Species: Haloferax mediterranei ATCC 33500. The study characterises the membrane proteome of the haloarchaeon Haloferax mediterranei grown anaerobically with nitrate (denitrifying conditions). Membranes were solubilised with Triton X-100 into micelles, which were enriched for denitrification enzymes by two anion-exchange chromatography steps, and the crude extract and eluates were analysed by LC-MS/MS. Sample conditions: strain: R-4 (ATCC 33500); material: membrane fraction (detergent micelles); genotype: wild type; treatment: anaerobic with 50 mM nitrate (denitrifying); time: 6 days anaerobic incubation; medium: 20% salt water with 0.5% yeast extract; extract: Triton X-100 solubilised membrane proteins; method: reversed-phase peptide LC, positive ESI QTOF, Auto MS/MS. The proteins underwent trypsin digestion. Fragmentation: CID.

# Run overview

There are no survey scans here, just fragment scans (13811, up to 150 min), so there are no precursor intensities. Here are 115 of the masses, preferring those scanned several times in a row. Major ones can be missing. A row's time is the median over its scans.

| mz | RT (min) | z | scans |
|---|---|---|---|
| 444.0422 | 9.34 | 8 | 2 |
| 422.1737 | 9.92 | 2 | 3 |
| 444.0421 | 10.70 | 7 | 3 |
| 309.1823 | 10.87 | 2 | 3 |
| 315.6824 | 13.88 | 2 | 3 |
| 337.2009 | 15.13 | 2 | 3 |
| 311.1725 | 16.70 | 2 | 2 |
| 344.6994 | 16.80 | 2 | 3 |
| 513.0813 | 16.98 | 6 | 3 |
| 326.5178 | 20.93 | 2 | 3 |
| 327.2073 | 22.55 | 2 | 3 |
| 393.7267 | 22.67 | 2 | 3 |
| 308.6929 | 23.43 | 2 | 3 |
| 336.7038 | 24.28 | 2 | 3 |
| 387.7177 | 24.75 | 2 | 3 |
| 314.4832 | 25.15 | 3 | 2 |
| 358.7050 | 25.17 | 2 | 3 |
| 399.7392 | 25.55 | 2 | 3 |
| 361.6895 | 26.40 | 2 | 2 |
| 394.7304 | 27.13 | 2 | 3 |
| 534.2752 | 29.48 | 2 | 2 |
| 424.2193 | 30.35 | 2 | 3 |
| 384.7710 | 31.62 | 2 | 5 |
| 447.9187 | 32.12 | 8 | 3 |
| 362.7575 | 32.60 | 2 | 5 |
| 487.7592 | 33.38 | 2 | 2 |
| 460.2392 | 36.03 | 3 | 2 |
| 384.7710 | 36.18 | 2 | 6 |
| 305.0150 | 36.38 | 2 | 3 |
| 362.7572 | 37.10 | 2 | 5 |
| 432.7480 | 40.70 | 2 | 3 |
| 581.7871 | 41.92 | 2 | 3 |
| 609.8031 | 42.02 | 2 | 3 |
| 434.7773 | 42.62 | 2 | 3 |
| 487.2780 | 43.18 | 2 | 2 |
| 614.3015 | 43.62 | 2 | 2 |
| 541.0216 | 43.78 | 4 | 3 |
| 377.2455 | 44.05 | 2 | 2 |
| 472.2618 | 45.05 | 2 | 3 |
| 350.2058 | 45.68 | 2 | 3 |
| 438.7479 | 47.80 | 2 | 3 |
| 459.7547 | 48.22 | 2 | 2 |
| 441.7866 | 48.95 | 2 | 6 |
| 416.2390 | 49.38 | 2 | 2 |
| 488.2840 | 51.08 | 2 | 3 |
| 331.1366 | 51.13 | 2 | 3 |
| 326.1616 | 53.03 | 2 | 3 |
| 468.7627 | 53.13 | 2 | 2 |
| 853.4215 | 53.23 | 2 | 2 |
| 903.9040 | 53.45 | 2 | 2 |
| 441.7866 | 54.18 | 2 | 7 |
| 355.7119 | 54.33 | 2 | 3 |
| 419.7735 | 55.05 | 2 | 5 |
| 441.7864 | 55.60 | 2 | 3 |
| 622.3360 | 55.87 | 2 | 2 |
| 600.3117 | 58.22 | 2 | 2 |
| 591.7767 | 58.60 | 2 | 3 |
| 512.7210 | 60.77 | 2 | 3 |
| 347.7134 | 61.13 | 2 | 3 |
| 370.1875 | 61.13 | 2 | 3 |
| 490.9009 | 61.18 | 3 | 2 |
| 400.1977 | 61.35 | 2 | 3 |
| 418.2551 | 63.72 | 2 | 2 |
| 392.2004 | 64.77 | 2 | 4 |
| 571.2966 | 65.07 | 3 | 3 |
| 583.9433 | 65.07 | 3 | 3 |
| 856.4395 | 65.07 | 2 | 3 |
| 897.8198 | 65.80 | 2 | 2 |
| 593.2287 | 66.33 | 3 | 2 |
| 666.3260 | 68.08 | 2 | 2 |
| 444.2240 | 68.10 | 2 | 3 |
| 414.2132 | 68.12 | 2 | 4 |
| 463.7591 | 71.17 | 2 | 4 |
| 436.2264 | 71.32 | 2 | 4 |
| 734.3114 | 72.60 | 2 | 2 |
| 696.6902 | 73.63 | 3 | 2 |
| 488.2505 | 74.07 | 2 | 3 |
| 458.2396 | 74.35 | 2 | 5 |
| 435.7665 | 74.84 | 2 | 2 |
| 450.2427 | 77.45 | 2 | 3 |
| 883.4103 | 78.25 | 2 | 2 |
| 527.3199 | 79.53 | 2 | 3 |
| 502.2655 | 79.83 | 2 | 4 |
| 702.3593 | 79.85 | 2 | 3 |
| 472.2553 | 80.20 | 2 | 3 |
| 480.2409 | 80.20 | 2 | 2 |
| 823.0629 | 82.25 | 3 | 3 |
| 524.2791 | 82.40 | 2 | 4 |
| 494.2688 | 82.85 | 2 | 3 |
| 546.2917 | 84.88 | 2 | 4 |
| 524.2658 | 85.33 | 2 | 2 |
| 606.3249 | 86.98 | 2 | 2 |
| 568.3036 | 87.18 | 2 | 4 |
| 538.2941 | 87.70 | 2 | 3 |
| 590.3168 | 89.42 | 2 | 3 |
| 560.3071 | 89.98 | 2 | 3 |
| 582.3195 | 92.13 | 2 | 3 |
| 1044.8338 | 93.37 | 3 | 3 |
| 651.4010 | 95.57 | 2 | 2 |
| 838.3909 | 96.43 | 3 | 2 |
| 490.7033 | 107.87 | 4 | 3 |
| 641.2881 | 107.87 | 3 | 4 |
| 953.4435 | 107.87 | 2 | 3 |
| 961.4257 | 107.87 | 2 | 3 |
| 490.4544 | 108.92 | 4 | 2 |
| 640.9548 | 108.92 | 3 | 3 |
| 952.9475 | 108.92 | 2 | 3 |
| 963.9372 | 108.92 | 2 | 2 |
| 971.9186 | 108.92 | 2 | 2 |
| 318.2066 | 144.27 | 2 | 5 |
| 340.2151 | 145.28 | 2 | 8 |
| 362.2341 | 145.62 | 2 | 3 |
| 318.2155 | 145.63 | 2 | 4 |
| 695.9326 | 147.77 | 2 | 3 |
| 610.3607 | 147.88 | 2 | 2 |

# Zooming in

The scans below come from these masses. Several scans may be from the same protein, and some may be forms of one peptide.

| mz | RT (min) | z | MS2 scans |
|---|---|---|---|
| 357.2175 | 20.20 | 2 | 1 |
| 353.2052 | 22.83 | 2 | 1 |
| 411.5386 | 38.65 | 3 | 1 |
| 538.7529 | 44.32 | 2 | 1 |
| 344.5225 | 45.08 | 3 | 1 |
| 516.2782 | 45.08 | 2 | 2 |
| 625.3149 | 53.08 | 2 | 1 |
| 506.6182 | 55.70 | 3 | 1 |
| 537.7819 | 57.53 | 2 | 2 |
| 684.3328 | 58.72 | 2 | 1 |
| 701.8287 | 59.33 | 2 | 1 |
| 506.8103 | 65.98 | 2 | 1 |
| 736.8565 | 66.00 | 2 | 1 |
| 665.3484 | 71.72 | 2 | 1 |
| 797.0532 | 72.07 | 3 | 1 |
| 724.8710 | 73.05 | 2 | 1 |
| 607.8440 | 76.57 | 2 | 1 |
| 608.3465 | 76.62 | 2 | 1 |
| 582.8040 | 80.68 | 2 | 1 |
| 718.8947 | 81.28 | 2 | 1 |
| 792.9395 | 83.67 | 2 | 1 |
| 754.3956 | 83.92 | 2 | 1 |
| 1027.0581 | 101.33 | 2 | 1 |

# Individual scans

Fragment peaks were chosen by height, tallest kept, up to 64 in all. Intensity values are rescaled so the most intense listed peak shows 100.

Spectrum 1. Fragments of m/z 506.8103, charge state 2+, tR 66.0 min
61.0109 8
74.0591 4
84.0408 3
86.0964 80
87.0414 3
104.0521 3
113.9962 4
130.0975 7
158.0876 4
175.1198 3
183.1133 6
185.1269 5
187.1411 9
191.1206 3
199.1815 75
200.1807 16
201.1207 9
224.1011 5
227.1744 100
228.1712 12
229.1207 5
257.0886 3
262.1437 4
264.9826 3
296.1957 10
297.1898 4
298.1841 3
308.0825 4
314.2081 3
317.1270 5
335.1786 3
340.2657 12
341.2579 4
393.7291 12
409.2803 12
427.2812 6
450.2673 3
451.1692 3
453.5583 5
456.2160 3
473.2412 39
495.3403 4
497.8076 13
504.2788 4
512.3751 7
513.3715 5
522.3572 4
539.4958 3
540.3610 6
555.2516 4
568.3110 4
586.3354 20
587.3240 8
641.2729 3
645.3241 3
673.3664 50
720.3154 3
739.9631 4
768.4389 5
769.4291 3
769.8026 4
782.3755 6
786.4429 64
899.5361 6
Assignment: LLLSLPNSR
Probability correct: 99%
Protein: ABC transporter permease (nosY, I3R8X4)
Fragment matches: 227.1744 -> b2, 86.0964 -> immonium L/I, 199.1815 -> a2, 786.4429 -> y7, 673.3664 -> y6, 473.2412 -> y4, 586.3354 -> y5, 497.8076 -> p-H2O++, 340.2657 -> b3, 409.2803 -> b4-H2O, 393.7291 -> y7++, 296.1957 -> int LLS-H2O, 899.5361 -> y8, 768.4389 -> y7-H2O, 522.3572 -> b5-H2O, 568.3110 -> y5-H2O, 769.4291 -> y7-NH3, 450.2673 -> y8++, 175.1198 -> y1, 314.2081 -> int LLS, 456.2160 -> y4-NH3

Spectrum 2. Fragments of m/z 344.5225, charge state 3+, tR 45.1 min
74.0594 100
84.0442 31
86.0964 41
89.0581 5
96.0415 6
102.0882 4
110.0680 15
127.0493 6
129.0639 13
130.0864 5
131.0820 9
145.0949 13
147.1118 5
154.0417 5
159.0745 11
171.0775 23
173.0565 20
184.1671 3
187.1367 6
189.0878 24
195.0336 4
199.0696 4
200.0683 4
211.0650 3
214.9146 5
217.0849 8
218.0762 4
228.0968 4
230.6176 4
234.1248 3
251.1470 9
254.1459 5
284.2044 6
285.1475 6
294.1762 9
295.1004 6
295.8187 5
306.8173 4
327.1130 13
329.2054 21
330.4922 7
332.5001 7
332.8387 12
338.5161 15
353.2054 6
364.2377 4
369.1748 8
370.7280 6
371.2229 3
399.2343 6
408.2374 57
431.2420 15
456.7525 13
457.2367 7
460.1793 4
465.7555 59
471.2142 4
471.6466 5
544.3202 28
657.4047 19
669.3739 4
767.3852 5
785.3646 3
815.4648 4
Assignment: TDGTILHFK
Probability correct: 99%
Protein: Large ribosomal subunit protein eL24 (rpl24A, I3R867)
Fragment matches: 74.0594 -> y1++, 465.7555 -> y8++, 408.2374 -> y7++, 86.0964 -> immonium L/I, 544.3202 -> y4, 189.0878 -> a2, 329.2054 -> y5++, 657.4047 -> y5, 110.0680 -> immonium H, 338.5161 -> p-H2O+++, 431.2420 -> y3, 456.7525 -> y8-H2O++, 159.0745 -> int GT, 294.1762 -> y2, 251.1470 -> int LH, 131.0820 -> int GT-CO, 217.0849 -> b2, 457.2367 -> y8-NH3++, 370.7280 -> y6-H2O++, 399.2343 -> y7-H2O++, 130.0864 -> y1-NH3, 147.1118 -> y1, 199.0696 -> b2-H2O, 815.4648 -> y7, 371.2229 -> y6-NH3++

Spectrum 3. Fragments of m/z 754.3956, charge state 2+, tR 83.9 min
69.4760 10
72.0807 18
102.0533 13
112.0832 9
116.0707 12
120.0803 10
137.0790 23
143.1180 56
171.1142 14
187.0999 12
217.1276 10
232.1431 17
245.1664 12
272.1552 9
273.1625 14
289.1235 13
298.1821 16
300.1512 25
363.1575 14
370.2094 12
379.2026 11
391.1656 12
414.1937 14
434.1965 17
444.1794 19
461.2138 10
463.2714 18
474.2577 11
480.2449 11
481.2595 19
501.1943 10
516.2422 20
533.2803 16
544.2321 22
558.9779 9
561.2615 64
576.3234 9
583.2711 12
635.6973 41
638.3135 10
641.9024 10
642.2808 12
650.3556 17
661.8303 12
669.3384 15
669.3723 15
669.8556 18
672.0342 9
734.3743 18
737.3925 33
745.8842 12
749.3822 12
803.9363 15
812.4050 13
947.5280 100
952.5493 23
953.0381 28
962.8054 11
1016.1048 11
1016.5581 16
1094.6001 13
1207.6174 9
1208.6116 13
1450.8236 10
Assignment: AVENFPISGITFGR
Probability correct: 99%
Protein: Fumarate hydratase class II (fumC, M0IS94)
Fragment matches: 947.5280 -> y9, 561.2615 -> b5, 143.1180 -> a2, 737.3925 -> y7, 300.1512 -> b3, 544.2321 -> b5-NH3, 72.0807 -> immonium V, 232.1431 -> y2, 650.3556 -> y6, 669.3384 -> y12++, 171.1142 -> b2, 414.1937 -> b4, 1094.6001 -> y10, 1208.6116 -> y11, 102.0533 -> immonium E, 745.8842 -> p-NH3++, 474.2577 -> y9++, 480.2449 -> y4, 379.2026 -> y3, 120.0803 -> immonium F, 576.3234 -> y5-NH3, 272.1552 -> a3

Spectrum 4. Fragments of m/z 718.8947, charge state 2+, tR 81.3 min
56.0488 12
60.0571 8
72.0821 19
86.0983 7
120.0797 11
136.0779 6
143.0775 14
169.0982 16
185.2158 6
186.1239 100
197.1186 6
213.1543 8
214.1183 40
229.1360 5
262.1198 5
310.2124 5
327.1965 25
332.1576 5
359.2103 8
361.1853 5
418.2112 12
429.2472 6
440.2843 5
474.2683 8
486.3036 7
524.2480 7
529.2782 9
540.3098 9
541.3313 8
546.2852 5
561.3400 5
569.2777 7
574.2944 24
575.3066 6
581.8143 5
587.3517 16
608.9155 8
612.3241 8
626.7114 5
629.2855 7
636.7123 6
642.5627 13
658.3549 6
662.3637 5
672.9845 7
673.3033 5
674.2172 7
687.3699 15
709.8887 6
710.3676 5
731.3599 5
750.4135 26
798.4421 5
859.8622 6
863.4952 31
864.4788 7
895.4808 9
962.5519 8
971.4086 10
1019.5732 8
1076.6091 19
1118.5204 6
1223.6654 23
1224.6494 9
Assignment: NVFGGVLYTPTIR
Probability correct: 99%
Protein: FAD-dependent oxidoreductase (fixC, I3R5W1)
Fragment matches: 186.1239 -> a2, 214.1183 -> b2, 863.4952 -> y7, 750.4135 -> y6, 574.2944 -> b6, 1223.6654 -> y11, 1076.6091 -> y10, 72.0821 -> immonium V, 587.3517 -> y5, 687.3699 -> b7, 418.2112 -> b4, 120.0797 -> immonium F, 1019.5732 -> y9, 962.5519 -> y8, 86.0983 -> immonium L/I, 486.3036 -> y4, 709.8887 -> p-H2O++, 136.0779 -> immonium Y, 361.1853 -> b3, 262.1198 -> int FGG

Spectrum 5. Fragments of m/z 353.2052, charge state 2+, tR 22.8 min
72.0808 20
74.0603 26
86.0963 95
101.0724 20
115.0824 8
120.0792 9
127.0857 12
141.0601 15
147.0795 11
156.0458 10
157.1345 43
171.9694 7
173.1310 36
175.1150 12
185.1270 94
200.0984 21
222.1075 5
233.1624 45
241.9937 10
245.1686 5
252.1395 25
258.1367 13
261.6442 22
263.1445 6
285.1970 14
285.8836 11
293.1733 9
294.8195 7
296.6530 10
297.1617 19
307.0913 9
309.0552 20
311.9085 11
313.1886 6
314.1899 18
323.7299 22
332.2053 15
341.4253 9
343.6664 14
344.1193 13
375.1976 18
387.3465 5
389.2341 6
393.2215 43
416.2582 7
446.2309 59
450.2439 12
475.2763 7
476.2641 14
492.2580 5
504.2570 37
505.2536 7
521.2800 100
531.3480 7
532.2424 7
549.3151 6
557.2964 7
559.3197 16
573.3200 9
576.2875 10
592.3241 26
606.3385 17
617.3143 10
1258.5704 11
Assignment: IAGAFAR
Probability correct: 75%
Protein: Putative archaetidylserine decarboxylase proenzyme (psd, I3R0Y6), if the peptide is right
Fragment matches: 521.2800 -> y5, 86.0963 -> immonium L/I, 185.1270 -> b2, 393.2215 -> y3, 157.1345 -> a2, 504.2570 -> y5-NH3, 592.3241 -> y6, 175.1150 -> y1, 120.0792 -> immonium F, 313.1886 -> b4

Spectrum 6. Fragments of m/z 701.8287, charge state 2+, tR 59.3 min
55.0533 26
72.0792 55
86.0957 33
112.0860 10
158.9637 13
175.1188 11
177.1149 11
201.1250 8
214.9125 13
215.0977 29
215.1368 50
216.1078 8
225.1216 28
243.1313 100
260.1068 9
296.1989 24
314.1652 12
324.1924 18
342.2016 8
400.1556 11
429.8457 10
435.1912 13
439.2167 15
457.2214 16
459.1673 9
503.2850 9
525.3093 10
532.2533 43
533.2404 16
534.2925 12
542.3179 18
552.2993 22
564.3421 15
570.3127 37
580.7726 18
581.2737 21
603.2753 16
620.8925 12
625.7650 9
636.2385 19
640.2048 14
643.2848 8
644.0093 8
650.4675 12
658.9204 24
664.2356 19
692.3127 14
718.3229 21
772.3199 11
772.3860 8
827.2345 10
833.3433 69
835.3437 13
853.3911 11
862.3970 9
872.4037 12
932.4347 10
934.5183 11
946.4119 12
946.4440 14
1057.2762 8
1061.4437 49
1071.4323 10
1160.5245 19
Assignment: ELVDIDDAPMER
Probability correct: 99%
Protein: FAD-dependent oxidoreductase (fixC, I3R5W1)
Fragment matches: 243.1313 -> b2, 833.3433 -> y7, 72.0792 -> immonium V, 215.1368 -> a2, 1061.4437 -> y9, 532.2533 -> y4, 570.3127 -> b5, 86.0957 -> immonium L/I, 225.1216 -> b2-H2O, 552.2993 -> b5-H2O, 718.3229 -> y6, 581.2737 -> y10++ M+1, 1160.5245 -> y10, 542.3179 -> a5, 580.7726 -> y10++, 324.1924 -> b3-H2O, 457.2214 -> b4, 439.2167 -> b4-H2O, 946.4440 -> y8, 853.3911 -> b8-H2O, 175.1188 -> y1, 112.0860 -> immonium R-NH3, 342.2016 -> b3

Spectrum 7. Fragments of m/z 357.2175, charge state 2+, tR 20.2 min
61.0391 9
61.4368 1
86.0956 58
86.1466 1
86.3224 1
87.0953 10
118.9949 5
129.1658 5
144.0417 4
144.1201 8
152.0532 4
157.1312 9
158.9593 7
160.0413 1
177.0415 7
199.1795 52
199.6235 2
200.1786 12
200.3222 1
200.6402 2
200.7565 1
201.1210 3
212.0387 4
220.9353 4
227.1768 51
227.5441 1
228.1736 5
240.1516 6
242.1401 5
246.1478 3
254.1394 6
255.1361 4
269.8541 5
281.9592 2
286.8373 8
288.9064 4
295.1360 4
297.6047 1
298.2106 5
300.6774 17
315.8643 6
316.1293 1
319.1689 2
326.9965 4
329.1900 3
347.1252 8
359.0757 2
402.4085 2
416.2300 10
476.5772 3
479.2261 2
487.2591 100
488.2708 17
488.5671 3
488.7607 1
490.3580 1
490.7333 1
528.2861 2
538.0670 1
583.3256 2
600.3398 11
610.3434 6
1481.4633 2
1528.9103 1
Assignment: LLASGPR
Probability correct: 85%
Protein: Fumarate hydratase class II (fumC, M0IS94)
Fragment matches: 487.2591 -> y5, 86.0956 -> immonium L/I, 199.1795 -> a2, 227.1768 -> b2, 300.6774 -> y6++, 600.3398 -> y6, 416.2300 -> y4, 298.2106 -> b3, 329.1900 -> y3, 583.3256 -> y6-NH3

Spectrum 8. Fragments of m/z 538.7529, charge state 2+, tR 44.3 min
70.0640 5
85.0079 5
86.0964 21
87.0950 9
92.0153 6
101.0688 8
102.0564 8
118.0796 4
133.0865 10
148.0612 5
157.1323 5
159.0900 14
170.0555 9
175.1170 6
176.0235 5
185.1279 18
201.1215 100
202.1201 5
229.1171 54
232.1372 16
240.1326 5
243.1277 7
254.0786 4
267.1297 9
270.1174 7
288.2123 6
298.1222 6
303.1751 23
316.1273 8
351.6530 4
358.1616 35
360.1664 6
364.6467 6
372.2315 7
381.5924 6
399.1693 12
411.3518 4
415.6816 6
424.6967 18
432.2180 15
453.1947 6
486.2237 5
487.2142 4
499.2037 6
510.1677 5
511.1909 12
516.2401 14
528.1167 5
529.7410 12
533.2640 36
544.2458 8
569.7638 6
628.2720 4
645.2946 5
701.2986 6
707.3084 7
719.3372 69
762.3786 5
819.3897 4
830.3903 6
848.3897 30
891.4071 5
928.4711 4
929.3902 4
Assignment: DLEWTEAGR
Probability correct: 99%
Protein: Large ribosomal subunit protein eL24 (rpl24A, I3R867)
Fragment matches: 201.1215 -> a2, 719.3372 -> y6, 229.1171 -> b2, 533.2640 -> y5, 358.1616 -> b3, 848.3897 -> y7, 303.1751 -> y3, 86.0964 -> immonium L/I, 424.6967 -> y7++, 232.1372 -> y2, 432.2180 -> y4, 516.2401 -> y5-NH3, 159.0900 -> immonium W, 529.7410 -> p-H2O++, 544.2458 -> b4, 316.1273 -> int EW, 175.1170 -> y1, 830.3903 -> y7-H2O, 645.2946 -> b5

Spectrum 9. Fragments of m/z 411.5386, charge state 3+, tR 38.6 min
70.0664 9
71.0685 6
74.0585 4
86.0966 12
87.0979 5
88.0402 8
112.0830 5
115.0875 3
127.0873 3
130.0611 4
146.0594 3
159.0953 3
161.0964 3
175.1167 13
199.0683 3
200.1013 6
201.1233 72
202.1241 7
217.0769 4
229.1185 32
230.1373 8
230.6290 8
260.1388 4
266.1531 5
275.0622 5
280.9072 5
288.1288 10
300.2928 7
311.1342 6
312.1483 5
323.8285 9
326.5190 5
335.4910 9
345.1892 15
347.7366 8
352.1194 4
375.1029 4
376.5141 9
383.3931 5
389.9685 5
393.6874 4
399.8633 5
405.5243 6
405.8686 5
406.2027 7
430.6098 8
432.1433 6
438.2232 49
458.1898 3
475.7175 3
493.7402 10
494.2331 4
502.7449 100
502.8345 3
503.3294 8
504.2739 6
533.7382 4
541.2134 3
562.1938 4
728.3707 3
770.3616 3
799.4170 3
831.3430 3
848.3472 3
Relative to scan 8, the neutral mass is about 156.10 Da heavier. The peaks in common include scan 8's b2 and y1. Shifted by that mass, divided by the ion's charge: scan 8's y7++ to 502.7449 (y8++ here).
Assignment: DLEWTEAGRR
Probability correct: 90%
Protein: Large ribosomal subunit protein eL24 (rpl24A, I3R867)
Fragment matches: 502.7449 -> y8++, 201.1233 -> a2, 438.2232 -> y7++, 229.1185 -> b2, 345.1892 -> y6++, 175.1167 -> y1, 86.0966 -> immonium L/I, 493.7402 -> y8-H2O++, 230.1373 -> y4++, 88.0402 -> a1, 202.1241 -> a2 M+1, 406.2027 -> p-NH3+++ M+1, 405.5243 -> p-H2O+++, 405.8686 -> p-NH3+++, 494.2331 -> y8-NH3++, 74.0585 -> immonium T

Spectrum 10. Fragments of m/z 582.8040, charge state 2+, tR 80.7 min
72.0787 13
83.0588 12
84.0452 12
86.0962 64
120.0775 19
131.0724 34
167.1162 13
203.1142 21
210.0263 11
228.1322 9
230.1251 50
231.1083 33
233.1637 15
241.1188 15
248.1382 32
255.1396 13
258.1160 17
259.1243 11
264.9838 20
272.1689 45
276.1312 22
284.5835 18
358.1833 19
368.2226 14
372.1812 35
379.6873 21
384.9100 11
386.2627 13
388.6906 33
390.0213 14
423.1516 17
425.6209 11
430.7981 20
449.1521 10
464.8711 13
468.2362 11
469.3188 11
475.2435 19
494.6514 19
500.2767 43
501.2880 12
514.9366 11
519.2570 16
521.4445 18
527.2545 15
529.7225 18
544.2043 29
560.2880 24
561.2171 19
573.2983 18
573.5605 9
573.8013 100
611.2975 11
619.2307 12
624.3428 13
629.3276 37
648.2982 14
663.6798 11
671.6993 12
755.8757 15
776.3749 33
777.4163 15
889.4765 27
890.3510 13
Assignment: QFLFEDLPR
Probability correct: 98%
Protein: FAD-dependent oxidoreductase (fixC, I3R5W1)
Fragment matches: 573.8013 -> p-H2O++, 86.0962 -> immonium L/I, 272.1689 -> y2, 500.2767 -> y4, 248.1382 -> a2, 889.4765 -> y7, 276.1312 -> b2, 379.6873 -> y6-H2O++, 120.0775 -> immonium F, 519.2570 -> b4-NH3, 368.2226 -> y3-NH3, 648.2982 -> b5-NH3, 255.1396 -> y2-NH3

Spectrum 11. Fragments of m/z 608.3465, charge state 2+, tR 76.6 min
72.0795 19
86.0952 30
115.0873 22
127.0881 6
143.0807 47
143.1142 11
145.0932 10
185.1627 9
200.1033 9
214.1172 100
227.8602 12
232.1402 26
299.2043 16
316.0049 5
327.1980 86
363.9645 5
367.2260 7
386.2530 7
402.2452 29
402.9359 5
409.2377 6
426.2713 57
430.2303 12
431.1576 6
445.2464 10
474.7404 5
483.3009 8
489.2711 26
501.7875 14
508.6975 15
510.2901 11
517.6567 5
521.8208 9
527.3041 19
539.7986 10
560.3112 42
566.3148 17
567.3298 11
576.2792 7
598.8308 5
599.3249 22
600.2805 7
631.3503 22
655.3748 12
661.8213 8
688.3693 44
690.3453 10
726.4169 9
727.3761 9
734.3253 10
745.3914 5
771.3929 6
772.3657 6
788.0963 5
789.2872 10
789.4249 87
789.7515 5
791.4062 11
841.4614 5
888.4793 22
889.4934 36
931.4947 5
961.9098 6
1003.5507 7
Assignment: unidentified

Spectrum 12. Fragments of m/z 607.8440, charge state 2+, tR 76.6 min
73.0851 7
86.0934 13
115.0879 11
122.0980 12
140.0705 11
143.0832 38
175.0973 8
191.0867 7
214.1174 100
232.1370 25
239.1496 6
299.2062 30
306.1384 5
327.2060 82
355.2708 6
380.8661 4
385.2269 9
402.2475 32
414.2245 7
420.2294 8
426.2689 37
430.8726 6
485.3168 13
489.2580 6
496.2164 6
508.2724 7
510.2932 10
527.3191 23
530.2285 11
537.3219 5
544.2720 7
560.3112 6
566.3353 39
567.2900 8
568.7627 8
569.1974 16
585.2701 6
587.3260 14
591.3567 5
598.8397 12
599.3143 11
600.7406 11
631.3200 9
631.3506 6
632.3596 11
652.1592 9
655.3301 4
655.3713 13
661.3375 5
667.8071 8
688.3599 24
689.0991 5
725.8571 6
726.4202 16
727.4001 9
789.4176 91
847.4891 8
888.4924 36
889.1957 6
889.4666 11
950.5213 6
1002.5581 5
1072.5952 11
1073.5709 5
Assignment: none found

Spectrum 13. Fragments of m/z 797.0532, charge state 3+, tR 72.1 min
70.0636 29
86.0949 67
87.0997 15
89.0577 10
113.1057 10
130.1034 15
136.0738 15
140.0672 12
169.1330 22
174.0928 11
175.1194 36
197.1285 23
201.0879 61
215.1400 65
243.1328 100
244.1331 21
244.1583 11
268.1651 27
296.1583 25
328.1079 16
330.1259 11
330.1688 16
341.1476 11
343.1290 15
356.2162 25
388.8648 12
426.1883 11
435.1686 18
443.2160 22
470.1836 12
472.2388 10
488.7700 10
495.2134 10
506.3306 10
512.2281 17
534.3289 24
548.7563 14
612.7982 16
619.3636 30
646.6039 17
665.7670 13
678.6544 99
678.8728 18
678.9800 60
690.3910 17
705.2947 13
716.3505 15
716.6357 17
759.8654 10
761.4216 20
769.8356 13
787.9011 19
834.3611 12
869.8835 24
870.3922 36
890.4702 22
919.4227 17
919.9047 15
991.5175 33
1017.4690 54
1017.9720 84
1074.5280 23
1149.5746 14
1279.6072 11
Assignment: ELLPVVAEEADERYPNEPYR
Probability correct: 80%
Protein: phosphoenolpyruvate carboxylase (pepC, I3R7V5), if the peptide is right
Fragment matches: 243.1328 -> b2, 678.6544 -> y17+++, 1017.9720 -> b18-NH3++, 86.0949 -> immonium L/I, 215.1400 -> a2, 1017.4690 -> y17++, 175.1194 -> y1, 870.3922 -> y14++ M+1, 70.0636 -> immonium P, 356.2162 -> b3, 869.8835 -> y14++, 534.3289 -> b5-H2O, 919.4227 -> y15++, 136.0738 -> immonium Y, 87.0997 -> immonium L/I M+1, 716.3505 -> y18+++, 769.8356 -> y12++, 834.3611 -> y13++, 330.1259 -> int AEE

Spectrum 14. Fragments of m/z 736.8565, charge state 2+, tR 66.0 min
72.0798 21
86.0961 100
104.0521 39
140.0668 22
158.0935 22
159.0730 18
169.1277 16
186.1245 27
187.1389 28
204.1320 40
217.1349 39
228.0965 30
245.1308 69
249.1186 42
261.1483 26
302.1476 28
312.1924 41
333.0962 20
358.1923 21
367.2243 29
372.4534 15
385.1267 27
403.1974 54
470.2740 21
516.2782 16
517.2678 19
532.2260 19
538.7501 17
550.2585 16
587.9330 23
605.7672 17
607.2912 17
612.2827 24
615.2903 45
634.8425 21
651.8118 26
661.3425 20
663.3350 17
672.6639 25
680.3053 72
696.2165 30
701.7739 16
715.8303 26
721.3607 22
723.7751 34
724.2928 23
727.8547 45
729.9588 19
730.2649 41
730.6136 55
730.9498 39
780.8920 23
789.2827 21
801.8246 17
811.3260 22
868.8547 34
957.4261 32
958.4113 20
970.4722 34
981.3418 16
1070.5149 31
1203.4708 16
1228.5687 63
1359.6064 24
Assignment: IMGTLFENEAYGK
Probability correct: 99%
Protein: phosphoenolpyruvate carboxylase (pepC, I3R7V5)
Fragment matches: 86.0961 -> immonium L/I, 680.3053 -> y12++, 245.1308 -> b2, 1228.5687 -> y11, 403.1974 -> b4, 727.8547 -> p-H2O++, 204.1320 -> y2, 217.1349 -> a2, 104.0521 -> immonium M, 957.4261 -> y8, 1070.5149 -> y9, 302.1476 -> b3, 1359.6064 -> y12, 663.3350 -> b6, 516.2782 -> b5

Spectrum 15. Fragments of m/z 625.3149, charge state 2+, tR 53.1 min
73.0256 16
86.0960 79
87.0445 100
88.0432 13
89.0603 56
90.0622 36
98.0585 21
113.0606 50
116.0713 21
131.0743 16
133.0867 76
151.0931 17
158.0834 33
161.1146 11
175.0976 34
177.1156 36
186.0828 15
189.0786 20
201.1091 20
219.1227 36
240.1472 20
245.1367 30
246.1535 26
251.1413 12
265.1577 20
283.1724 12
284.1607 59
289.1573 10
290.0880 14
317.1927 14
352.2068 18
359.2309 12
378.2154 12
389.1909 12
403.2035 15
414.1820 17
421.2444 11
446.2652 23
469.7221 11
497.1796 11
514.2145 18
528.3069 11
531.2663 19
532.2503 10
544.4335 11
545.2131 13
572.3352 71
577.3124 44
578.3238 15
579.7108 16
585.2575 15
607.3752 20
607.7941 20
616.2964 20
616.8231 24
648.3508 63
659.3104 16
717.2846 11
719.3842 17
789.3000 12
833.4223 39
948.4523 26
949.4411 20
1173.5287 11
Assignment: STLDNAAMSLAR
Probability correct: 99%
Protein: phosphoenolpyruvate carboxylase (pepC, I3R7V5)
Fragment matches: 86.0960 -> immonium L/I, 648.3508 -> y6, 284.1607 -> b3-H2O, 577.3124 -> y5, 833.4223 -> y8, 948.4523 -> y9, 246.1535 -> y2, 446.2652 -> y4, 616.2964 -> p-H2O++, 531.2663 -> y10++, 514.2145 -> b5-NH3, 719.3842 -> y7, 585.2575 -> b6-NH3, 359.2309 -> y3

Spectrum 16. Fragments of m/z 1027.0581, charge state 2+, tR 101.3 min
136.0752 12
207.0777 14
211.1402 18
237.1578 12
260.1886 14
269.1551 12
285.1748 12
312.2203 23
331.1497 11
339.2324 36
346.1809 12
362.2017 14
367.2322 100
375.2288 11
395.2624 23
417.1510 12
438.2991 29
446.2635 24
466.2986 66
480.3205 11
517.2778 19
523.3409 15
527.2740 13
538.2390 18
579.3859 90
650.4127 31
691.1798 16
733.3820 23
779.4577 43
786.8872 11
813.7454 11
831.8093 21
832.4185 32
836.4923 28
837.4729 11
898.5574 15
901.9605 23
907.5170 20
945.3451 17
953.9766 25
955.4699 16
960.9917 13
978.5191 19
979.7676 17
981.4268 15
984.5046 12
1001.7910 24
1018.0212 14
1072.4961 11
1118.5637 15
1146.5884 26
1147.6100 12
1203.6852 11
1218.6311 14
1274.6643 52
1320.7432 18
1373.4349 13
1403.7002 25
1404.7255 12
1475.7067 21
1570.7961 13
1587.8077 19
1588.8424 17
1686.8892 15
Assignment: APVVVLAEGANSLVSEAADLK
Probability correct: 95%
Protein: FAD-dependent oxidoreductase (fixC, I3R5W1)
Fragment matches: 367.2322 -> b4, 579.3859 -> b6, 466.2986 -> b5, 1274.6643 -> y13, 779.4577 -> b8, 650.4127 -> b7, 836.4923 -> b9, 1146.5884 -> y11, 1403.7002 -> y14, 446.2635 -> y4, 395.2624 -> int PVVV, 733.3820 -> y7, 907.5170 -> b10, 1587.8077 -> y16, 1320.7432 -> b14, 1686.8892 -> y17, 1570.7961 -> y16-NH3, 1203.6852 -> b13-H2O, 375.2288 -> y3

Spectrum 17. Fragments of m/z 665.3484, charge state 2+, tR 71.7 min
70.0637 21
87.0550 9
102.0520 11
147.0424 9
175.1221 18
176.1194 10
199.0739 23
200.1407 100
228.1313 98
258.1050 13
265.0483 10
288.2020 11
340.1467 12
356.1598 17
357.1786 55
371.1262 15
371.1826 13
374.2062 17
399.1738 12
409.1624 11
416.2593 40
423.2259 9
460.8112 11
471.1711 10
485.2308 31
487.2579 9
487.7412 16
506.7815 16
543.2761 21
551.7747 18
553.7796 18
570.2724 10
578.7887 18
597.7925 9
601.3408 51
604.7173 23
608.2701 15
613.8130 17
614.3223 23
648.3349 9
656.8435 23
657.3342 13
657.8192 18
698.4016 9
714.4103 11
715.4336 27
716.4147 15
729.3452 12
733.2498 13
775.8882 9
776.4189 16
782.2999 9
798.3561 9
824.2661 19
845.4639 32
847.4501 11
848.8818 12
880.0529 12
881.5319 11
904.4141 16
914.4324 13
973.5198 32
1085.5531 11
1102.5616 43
Assignment: NLEQMLNAQIR
Probability correct: 99%
Protein: phosphoenolpyruvate carboxylase (pepC, I3R7V5)
Fragment matches: 200.1407 -> a2, 228.1313 -> b2, 357.1786 -> b3, 601.3408 -> y5, 1102.5616 -> y9, 416.2593 -> y3, 973.5198 -> y8, 845.4639 -> y7, 485.2308 -> b4, 656.8435 -> p-NH3++, 543.2761 -> y9-NH3++, 175.1221 -> y1, 551.7747 -> y9++, 914.4324 -> b8, 258.1050 -> int EQ, 340.1467 -> b3-NH3, 729.3452 -> b6, 288.2020 -> y2, 714.4103 -> y6, 1085.5531 -> y9-NH3, 87.0550 -> a1, 487.2579 -> y8++

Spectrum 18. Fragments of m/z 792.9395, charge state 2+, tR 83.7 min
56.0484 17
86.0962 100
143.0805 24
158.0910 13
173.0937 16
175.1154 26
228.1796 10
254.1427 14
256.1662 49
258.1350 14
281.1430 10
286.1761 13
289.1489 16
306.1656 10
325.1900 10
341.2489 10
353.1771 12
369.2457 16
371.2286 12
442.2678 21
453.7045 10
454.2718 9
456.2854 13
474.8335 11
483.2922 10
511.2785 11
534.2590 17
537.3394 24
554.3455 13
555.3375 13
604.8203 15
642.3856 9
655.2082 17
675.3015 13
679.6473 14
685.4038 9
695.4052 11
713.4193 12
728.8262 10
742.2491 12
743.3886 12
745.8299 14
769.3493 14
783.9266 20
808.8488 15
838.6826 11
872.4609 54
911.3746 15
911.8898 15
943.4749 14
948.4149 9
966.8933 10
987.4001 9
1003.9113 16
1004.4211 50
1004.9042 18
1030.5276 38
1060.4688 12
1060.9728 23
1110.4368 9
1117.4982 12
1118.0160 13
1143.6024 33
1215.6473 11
Assignment: VGLTALSAPQIVEMR
Probability correct: 90%
Protein: ABC transporter permease (nosY, I3R8X4)
Fragment matches: 86.0962 -> immonium L/I, 872.4609 -> y7, 1030.5276 -> y9, 1143.6024 -> y10, 537.3394 -> b6-H2O, 442.2678 -> b5, 783.9266 -> p-H2O++, 286.1761 -> int LTA, 158.0910 -> y1-NH3, 713.4193 -> b8, 371.2286 -> b4, 695.4052 -> b8-H2O, 642.3856 -> b7

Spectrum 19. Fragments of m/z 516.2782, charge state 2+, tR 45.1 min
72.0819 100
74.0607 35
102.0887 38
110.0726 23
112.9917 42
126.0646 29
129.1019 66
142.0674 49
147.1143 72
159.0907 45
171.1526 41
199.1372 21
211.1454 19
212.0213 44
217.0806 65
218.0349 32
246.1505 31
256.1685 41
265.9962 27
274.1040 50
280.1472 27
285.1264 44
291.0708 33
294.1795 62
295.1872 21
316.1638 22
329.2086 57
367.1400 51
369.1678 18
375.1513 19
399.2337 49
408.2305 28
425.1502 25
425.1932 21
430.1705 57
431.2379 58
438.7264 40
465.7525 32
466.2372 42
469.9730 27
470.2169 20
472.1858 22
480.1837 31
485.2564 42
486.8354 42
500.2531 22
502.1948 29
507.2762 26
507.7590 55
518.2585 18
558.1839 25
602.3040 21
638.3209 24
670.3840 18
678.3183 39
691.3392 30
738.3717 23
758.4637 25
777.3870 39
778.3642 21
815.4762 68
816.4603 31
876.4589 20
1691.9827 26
The same neutral mass as scan 2, at another charge and at about the same time. Shared peaks include scan 2's b2, y1, y2, y3, y5++, y7 and y8++.
Assignment: TDGTILHFK
Probability correct: 99%
Protein: Large ribosomal subunit protein eL24 (rpl24A, I3R867)
Fragment matches: 147.1143 -> y1, 815.4762 -> y7, 129.1019 -> y1-H2O, 217.0806 -> b2, 294.1795 -> y2, 431.2379 -> y3, 329.2086 -> y5++, 507.7590 -> p-NH3++, 274.1040 -> b3, 399.2337 -> y7-H2O++, 74.0607 -> a1, 465.7525 -> y8++, 507.2762 -> p-H2O++, 758.4637 -> y6, 110.0726 -> immonium H, 738.3717 -> b7, 470.2169 -> b5-H2O, 375.1513 -> b4

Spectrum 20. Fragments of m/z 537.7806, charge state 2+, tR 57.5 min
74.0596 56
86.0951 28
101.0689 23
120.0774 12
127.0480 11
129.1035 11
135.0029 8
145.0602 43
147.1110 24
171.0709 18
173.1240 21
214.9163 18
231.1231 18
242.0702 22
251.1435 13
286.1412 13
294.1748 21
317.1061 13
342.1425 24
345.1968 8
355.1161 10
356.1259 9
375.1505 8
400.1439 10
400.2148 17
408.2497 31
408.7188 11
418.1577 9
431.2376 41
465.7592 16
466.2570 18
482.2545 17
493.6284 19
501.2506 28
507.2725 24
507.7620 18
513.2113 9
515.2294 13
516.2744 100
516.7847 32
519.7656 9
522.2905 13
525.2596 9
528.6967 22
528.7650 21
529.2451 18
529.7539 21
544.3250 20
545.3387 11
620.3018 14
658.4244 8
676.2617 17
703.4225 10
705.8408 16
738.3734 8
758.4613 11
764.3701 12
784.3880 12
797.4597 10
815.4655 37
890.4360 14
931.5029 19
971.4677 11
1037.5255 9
Relative to scan 2, this peptide measures about 43.00 Da heavier. The peaks in common include that scan's y1, y3, y4, y7 and y8++.
Assignment: (+43.01)-TDGTILHFK
Probability correct: 90%
Protein: Large ribosomal subunit protein eL24 (rpl24A, I3R867)
Fragment matches: 74.0596 -> immonium T, 145.0602 -> b1, 431.2376 -> y3, 815.4655 -> y7, 408.2497 -> y7++, 86.0951 -> immonium L/I, 147.1110 -> y1, 544.3250 -> y4, 466.2570 -> y8++ M+1, 465.7592 -> y8++, 317.1061 -> b3, 129.1035 -> y1-H2O, 758.4613 -> y6, 400.1439 -> b4-H2O, 797.4597 -> y7-H2O, 418.1577 -> b4

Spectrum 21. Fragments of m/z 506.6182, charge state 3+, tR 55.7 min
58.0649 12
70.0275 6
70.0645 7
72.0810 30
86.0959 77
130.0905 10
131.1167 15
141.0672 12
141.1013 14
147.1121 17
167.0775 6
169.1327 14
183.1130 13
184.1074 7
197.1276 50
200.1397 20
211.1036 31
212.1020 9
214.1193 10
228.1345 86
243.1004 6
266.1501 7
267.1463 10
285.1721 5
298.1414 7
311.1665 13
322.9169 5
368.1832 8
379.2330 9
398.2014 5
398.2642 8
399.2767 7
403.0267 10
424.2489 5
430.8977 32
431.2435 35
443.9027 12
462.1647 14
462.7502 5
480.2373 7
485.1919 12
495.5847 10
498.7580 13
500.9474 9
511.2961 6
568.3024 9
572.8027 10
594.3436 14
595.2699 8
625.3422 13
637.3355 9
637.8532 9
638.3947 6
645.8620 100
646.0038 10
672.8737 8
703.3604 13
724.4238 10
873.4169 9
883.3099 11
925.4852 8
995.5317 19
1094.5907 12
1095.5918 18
Assignment: INPVVAEAVNQVHK
Probability correct: 99%
Protein: Fumarate hydratase class II (fumC, M0IS94)
Fragment matches: 645.8620 -> y12++, 228.1345 -> b2, 86.0959 -> immonium L/I, 197.1276 -> int PV, 211.1036 -> b2-NH3, 72.0810 -> immonium V, 200.1397 -> a2, 995.5317 -> y9, 147.1121 -> y1, 169.1327 -> int PV-CO, 625.3422 -> y5, 1094.5907 -> y10, 724.4238 -> y6, 267.1463 -> y2-NH3, 214.1193 -> int VN, 212.1020 -> int NP, 500.9474 -> p-NH3+++, 70.0645 -> immonium P, 184.1074 -> int NP-CO, 511.2961 -> y4, 424.2489 -> b4, 462.7502 -> y8++

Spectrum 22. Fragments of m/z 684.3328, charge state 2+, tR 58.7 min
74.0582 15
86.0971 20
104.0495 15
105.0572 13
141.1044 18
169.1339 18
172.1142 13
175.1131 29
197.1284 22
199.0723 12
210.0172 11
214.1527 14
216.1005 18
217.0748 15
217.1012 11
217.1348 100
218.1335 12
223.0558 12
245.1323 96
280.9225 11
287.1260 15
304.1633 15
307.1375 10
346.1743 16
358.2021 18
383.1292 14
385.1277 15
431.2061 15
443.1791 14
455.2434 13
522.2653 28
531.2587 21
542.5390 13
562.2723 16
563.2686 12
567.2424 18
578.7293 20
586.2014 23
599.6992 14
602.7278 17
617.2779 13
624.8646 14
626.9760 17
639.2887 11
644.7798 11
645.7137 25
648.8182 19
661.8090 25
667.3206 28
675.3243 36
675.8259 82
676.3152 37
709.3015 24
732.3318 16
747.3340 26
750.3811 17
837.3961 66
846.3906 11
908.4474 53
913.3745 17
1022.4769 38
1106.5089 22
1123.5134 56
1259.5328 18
Assignment: MLTNASEVFAER
Probability correct: 99%
Protein: Fumarate hydratase class II (fumC, M0IS94)
Fragment matches: 217.1348 -> a2, 245.1323 -> b2, 675.8259 -> p-NH3++, 837.3961 -> y7, 908.4474 -> y8, 1022.4769 -> y9, 675.3243 -> p-H2O++, 522.2653 -> y4, 747.3340 -> b7, 1106.5089 -> y10-NH3, 531.2587 -> b5, 86.0971 -> immonium L/I, 750.3811 -> y6, 562.2723 -> y10++, 346.1743 -> b3, 304.1633 -> y2, 846.3906 -> b8

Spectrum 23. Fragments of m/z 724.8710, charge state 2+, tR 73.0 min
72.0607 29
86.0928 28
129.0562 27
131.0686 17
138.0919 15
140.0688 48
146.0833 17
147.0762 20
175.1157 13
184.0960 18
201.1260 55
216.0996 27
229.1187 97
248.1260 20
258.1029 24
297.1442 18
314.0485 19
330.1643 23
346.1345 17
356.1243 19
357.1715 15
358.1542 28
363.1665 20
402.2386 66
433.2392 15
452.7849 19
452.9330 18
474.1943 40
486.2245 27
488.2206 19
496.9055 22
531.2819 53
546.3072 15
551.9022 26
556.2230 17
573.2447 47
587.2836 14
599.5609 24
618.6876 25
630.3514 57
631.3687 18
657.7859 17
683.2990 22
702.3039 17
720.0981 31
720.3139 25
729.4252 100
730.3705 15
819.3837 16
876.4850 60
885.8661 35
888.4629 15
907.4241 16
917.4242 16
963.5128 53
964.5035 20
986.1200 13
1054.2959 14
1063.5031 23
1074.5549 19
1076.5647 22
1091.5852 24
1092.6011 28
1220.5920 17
Assignment: DLEQSFVVENLR
Probability correct: 99%
Protein: FAD-dependent oxidoreductase (fixC, I3R5W1)
Fragment matches: 729.4252 -> y6, 229.1187 -> b2, 402.2386 -> y3, 876.4850 -> y7, 630.3514 -> y5, 201.1260 -> a2, 531.2819 -> y4, 963.5128 -> y8, 573.2447 -> b5, 86.0928 -> immonium L/I, 358.1542 -> b3, 486.2245 -> b4, 720.3139 -> b6, 1091.5852 -> y9, 330.1643 -> a3, 1074.5549 -> y9-NH3, 556.2230 -> b5-NH3, 702.3039 -> b6-H2O, 1220.5920 -> y10, 819.3837 -> b7, 433.2392 -> int SFVV, 357.1715 -> int ENL, 175.1157 -> y1

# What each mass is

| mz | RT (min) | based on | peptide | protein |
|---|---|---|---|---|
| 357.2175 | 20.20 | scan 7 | LLASGPR | fumC |
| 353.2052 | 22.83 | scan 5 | IAGAFAR (uncertain) | psd, if the peptide is right |
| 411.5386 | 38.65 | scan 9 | DLEWTEAGRR | rpl24A |
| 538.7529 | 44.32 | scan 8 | DLEWTEAGR | rpl24A |
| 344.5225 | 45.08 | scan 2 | TDGTILHFK | rpl24A |
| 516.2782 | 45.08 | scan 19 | TDGTILHFK | rpl24A |
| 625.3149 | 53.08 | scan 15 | STLDNAAMSLAR | pepC |
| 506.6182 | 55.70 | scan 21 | INPVVAEAVNQVHK | fumC |
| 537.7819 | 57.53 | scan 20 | (+43.01)-TDGTILHFK | rpl24A |
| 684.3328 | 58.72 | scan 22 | MLTNASEVFAER | fumC |
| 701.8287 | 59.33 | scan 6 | ELVDIDDAPMER | fixC |
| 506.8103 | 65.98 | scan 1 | LLLSLPNSR | nosY |
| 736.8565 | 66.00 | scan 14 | IMGTLFENEAYGK | pepC |
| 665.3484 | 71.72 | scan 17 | NLEQMLNAQIR | pepC |
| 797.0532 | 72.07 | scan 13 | ELLPVVAEEADERYPNEPYR (uncertain) | pepC, if the peptide is right |
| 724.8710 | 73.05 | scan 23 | DLEQSFVVENLR | fixC |
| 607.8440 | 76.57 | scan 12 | unlabelled | - |
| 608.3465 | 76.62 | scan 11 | unlabelled | - |
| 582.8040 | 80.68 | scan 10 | QFLFEDLPR | fixC |
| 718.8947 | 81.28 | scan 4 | NVFGGVLYTPTIR | fixC |
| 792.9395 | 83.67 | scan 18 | VGLTALSAPQIVEMR | nosY |
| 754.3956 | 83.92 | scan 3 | AVENFPISGITFGR | fumC |
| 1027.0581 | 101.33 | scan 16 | APVVVLAEGANSLVSEAADLK | fixC |

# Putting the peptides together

- Scans 1 and 18: 2 peptides of ABC transporter permease (nosY, I3R8X4). These scans cover residues 99-107 and 213-227 of its 307 residues.
- Scans 2, 8, 9, 19 and 20: 3 peptides of Large ribosomal subunit protein eL24 (rpl24A, I3R867). These scans cover residues 25-33 and 49-58 of its 67 residues.
- Scans 3, 7, 21 and 22: 4 peptides of Fumarate hydratase class II (fumC, M0IS94). These scans cover residues 43-56, 310-316, 338-351 and 388-399 of its 481 residues.
- Scans 4, 6, 10, 16 and 23: 5 peptides of FAD-dependent oxidoreductase (fixC, I3R5W1). These scans cover residues 65-89, 176-196, 374-385 and 399-407 of its 457 residues.
- Scans 14, 15 and 17: 3 peptides of phosphoenolpyruvate carboxylase (pepC, I3R7V5). These scans cover residues 533-545, 649-659 and 785-796 of its 897 residues. Scan 13 may belong here too.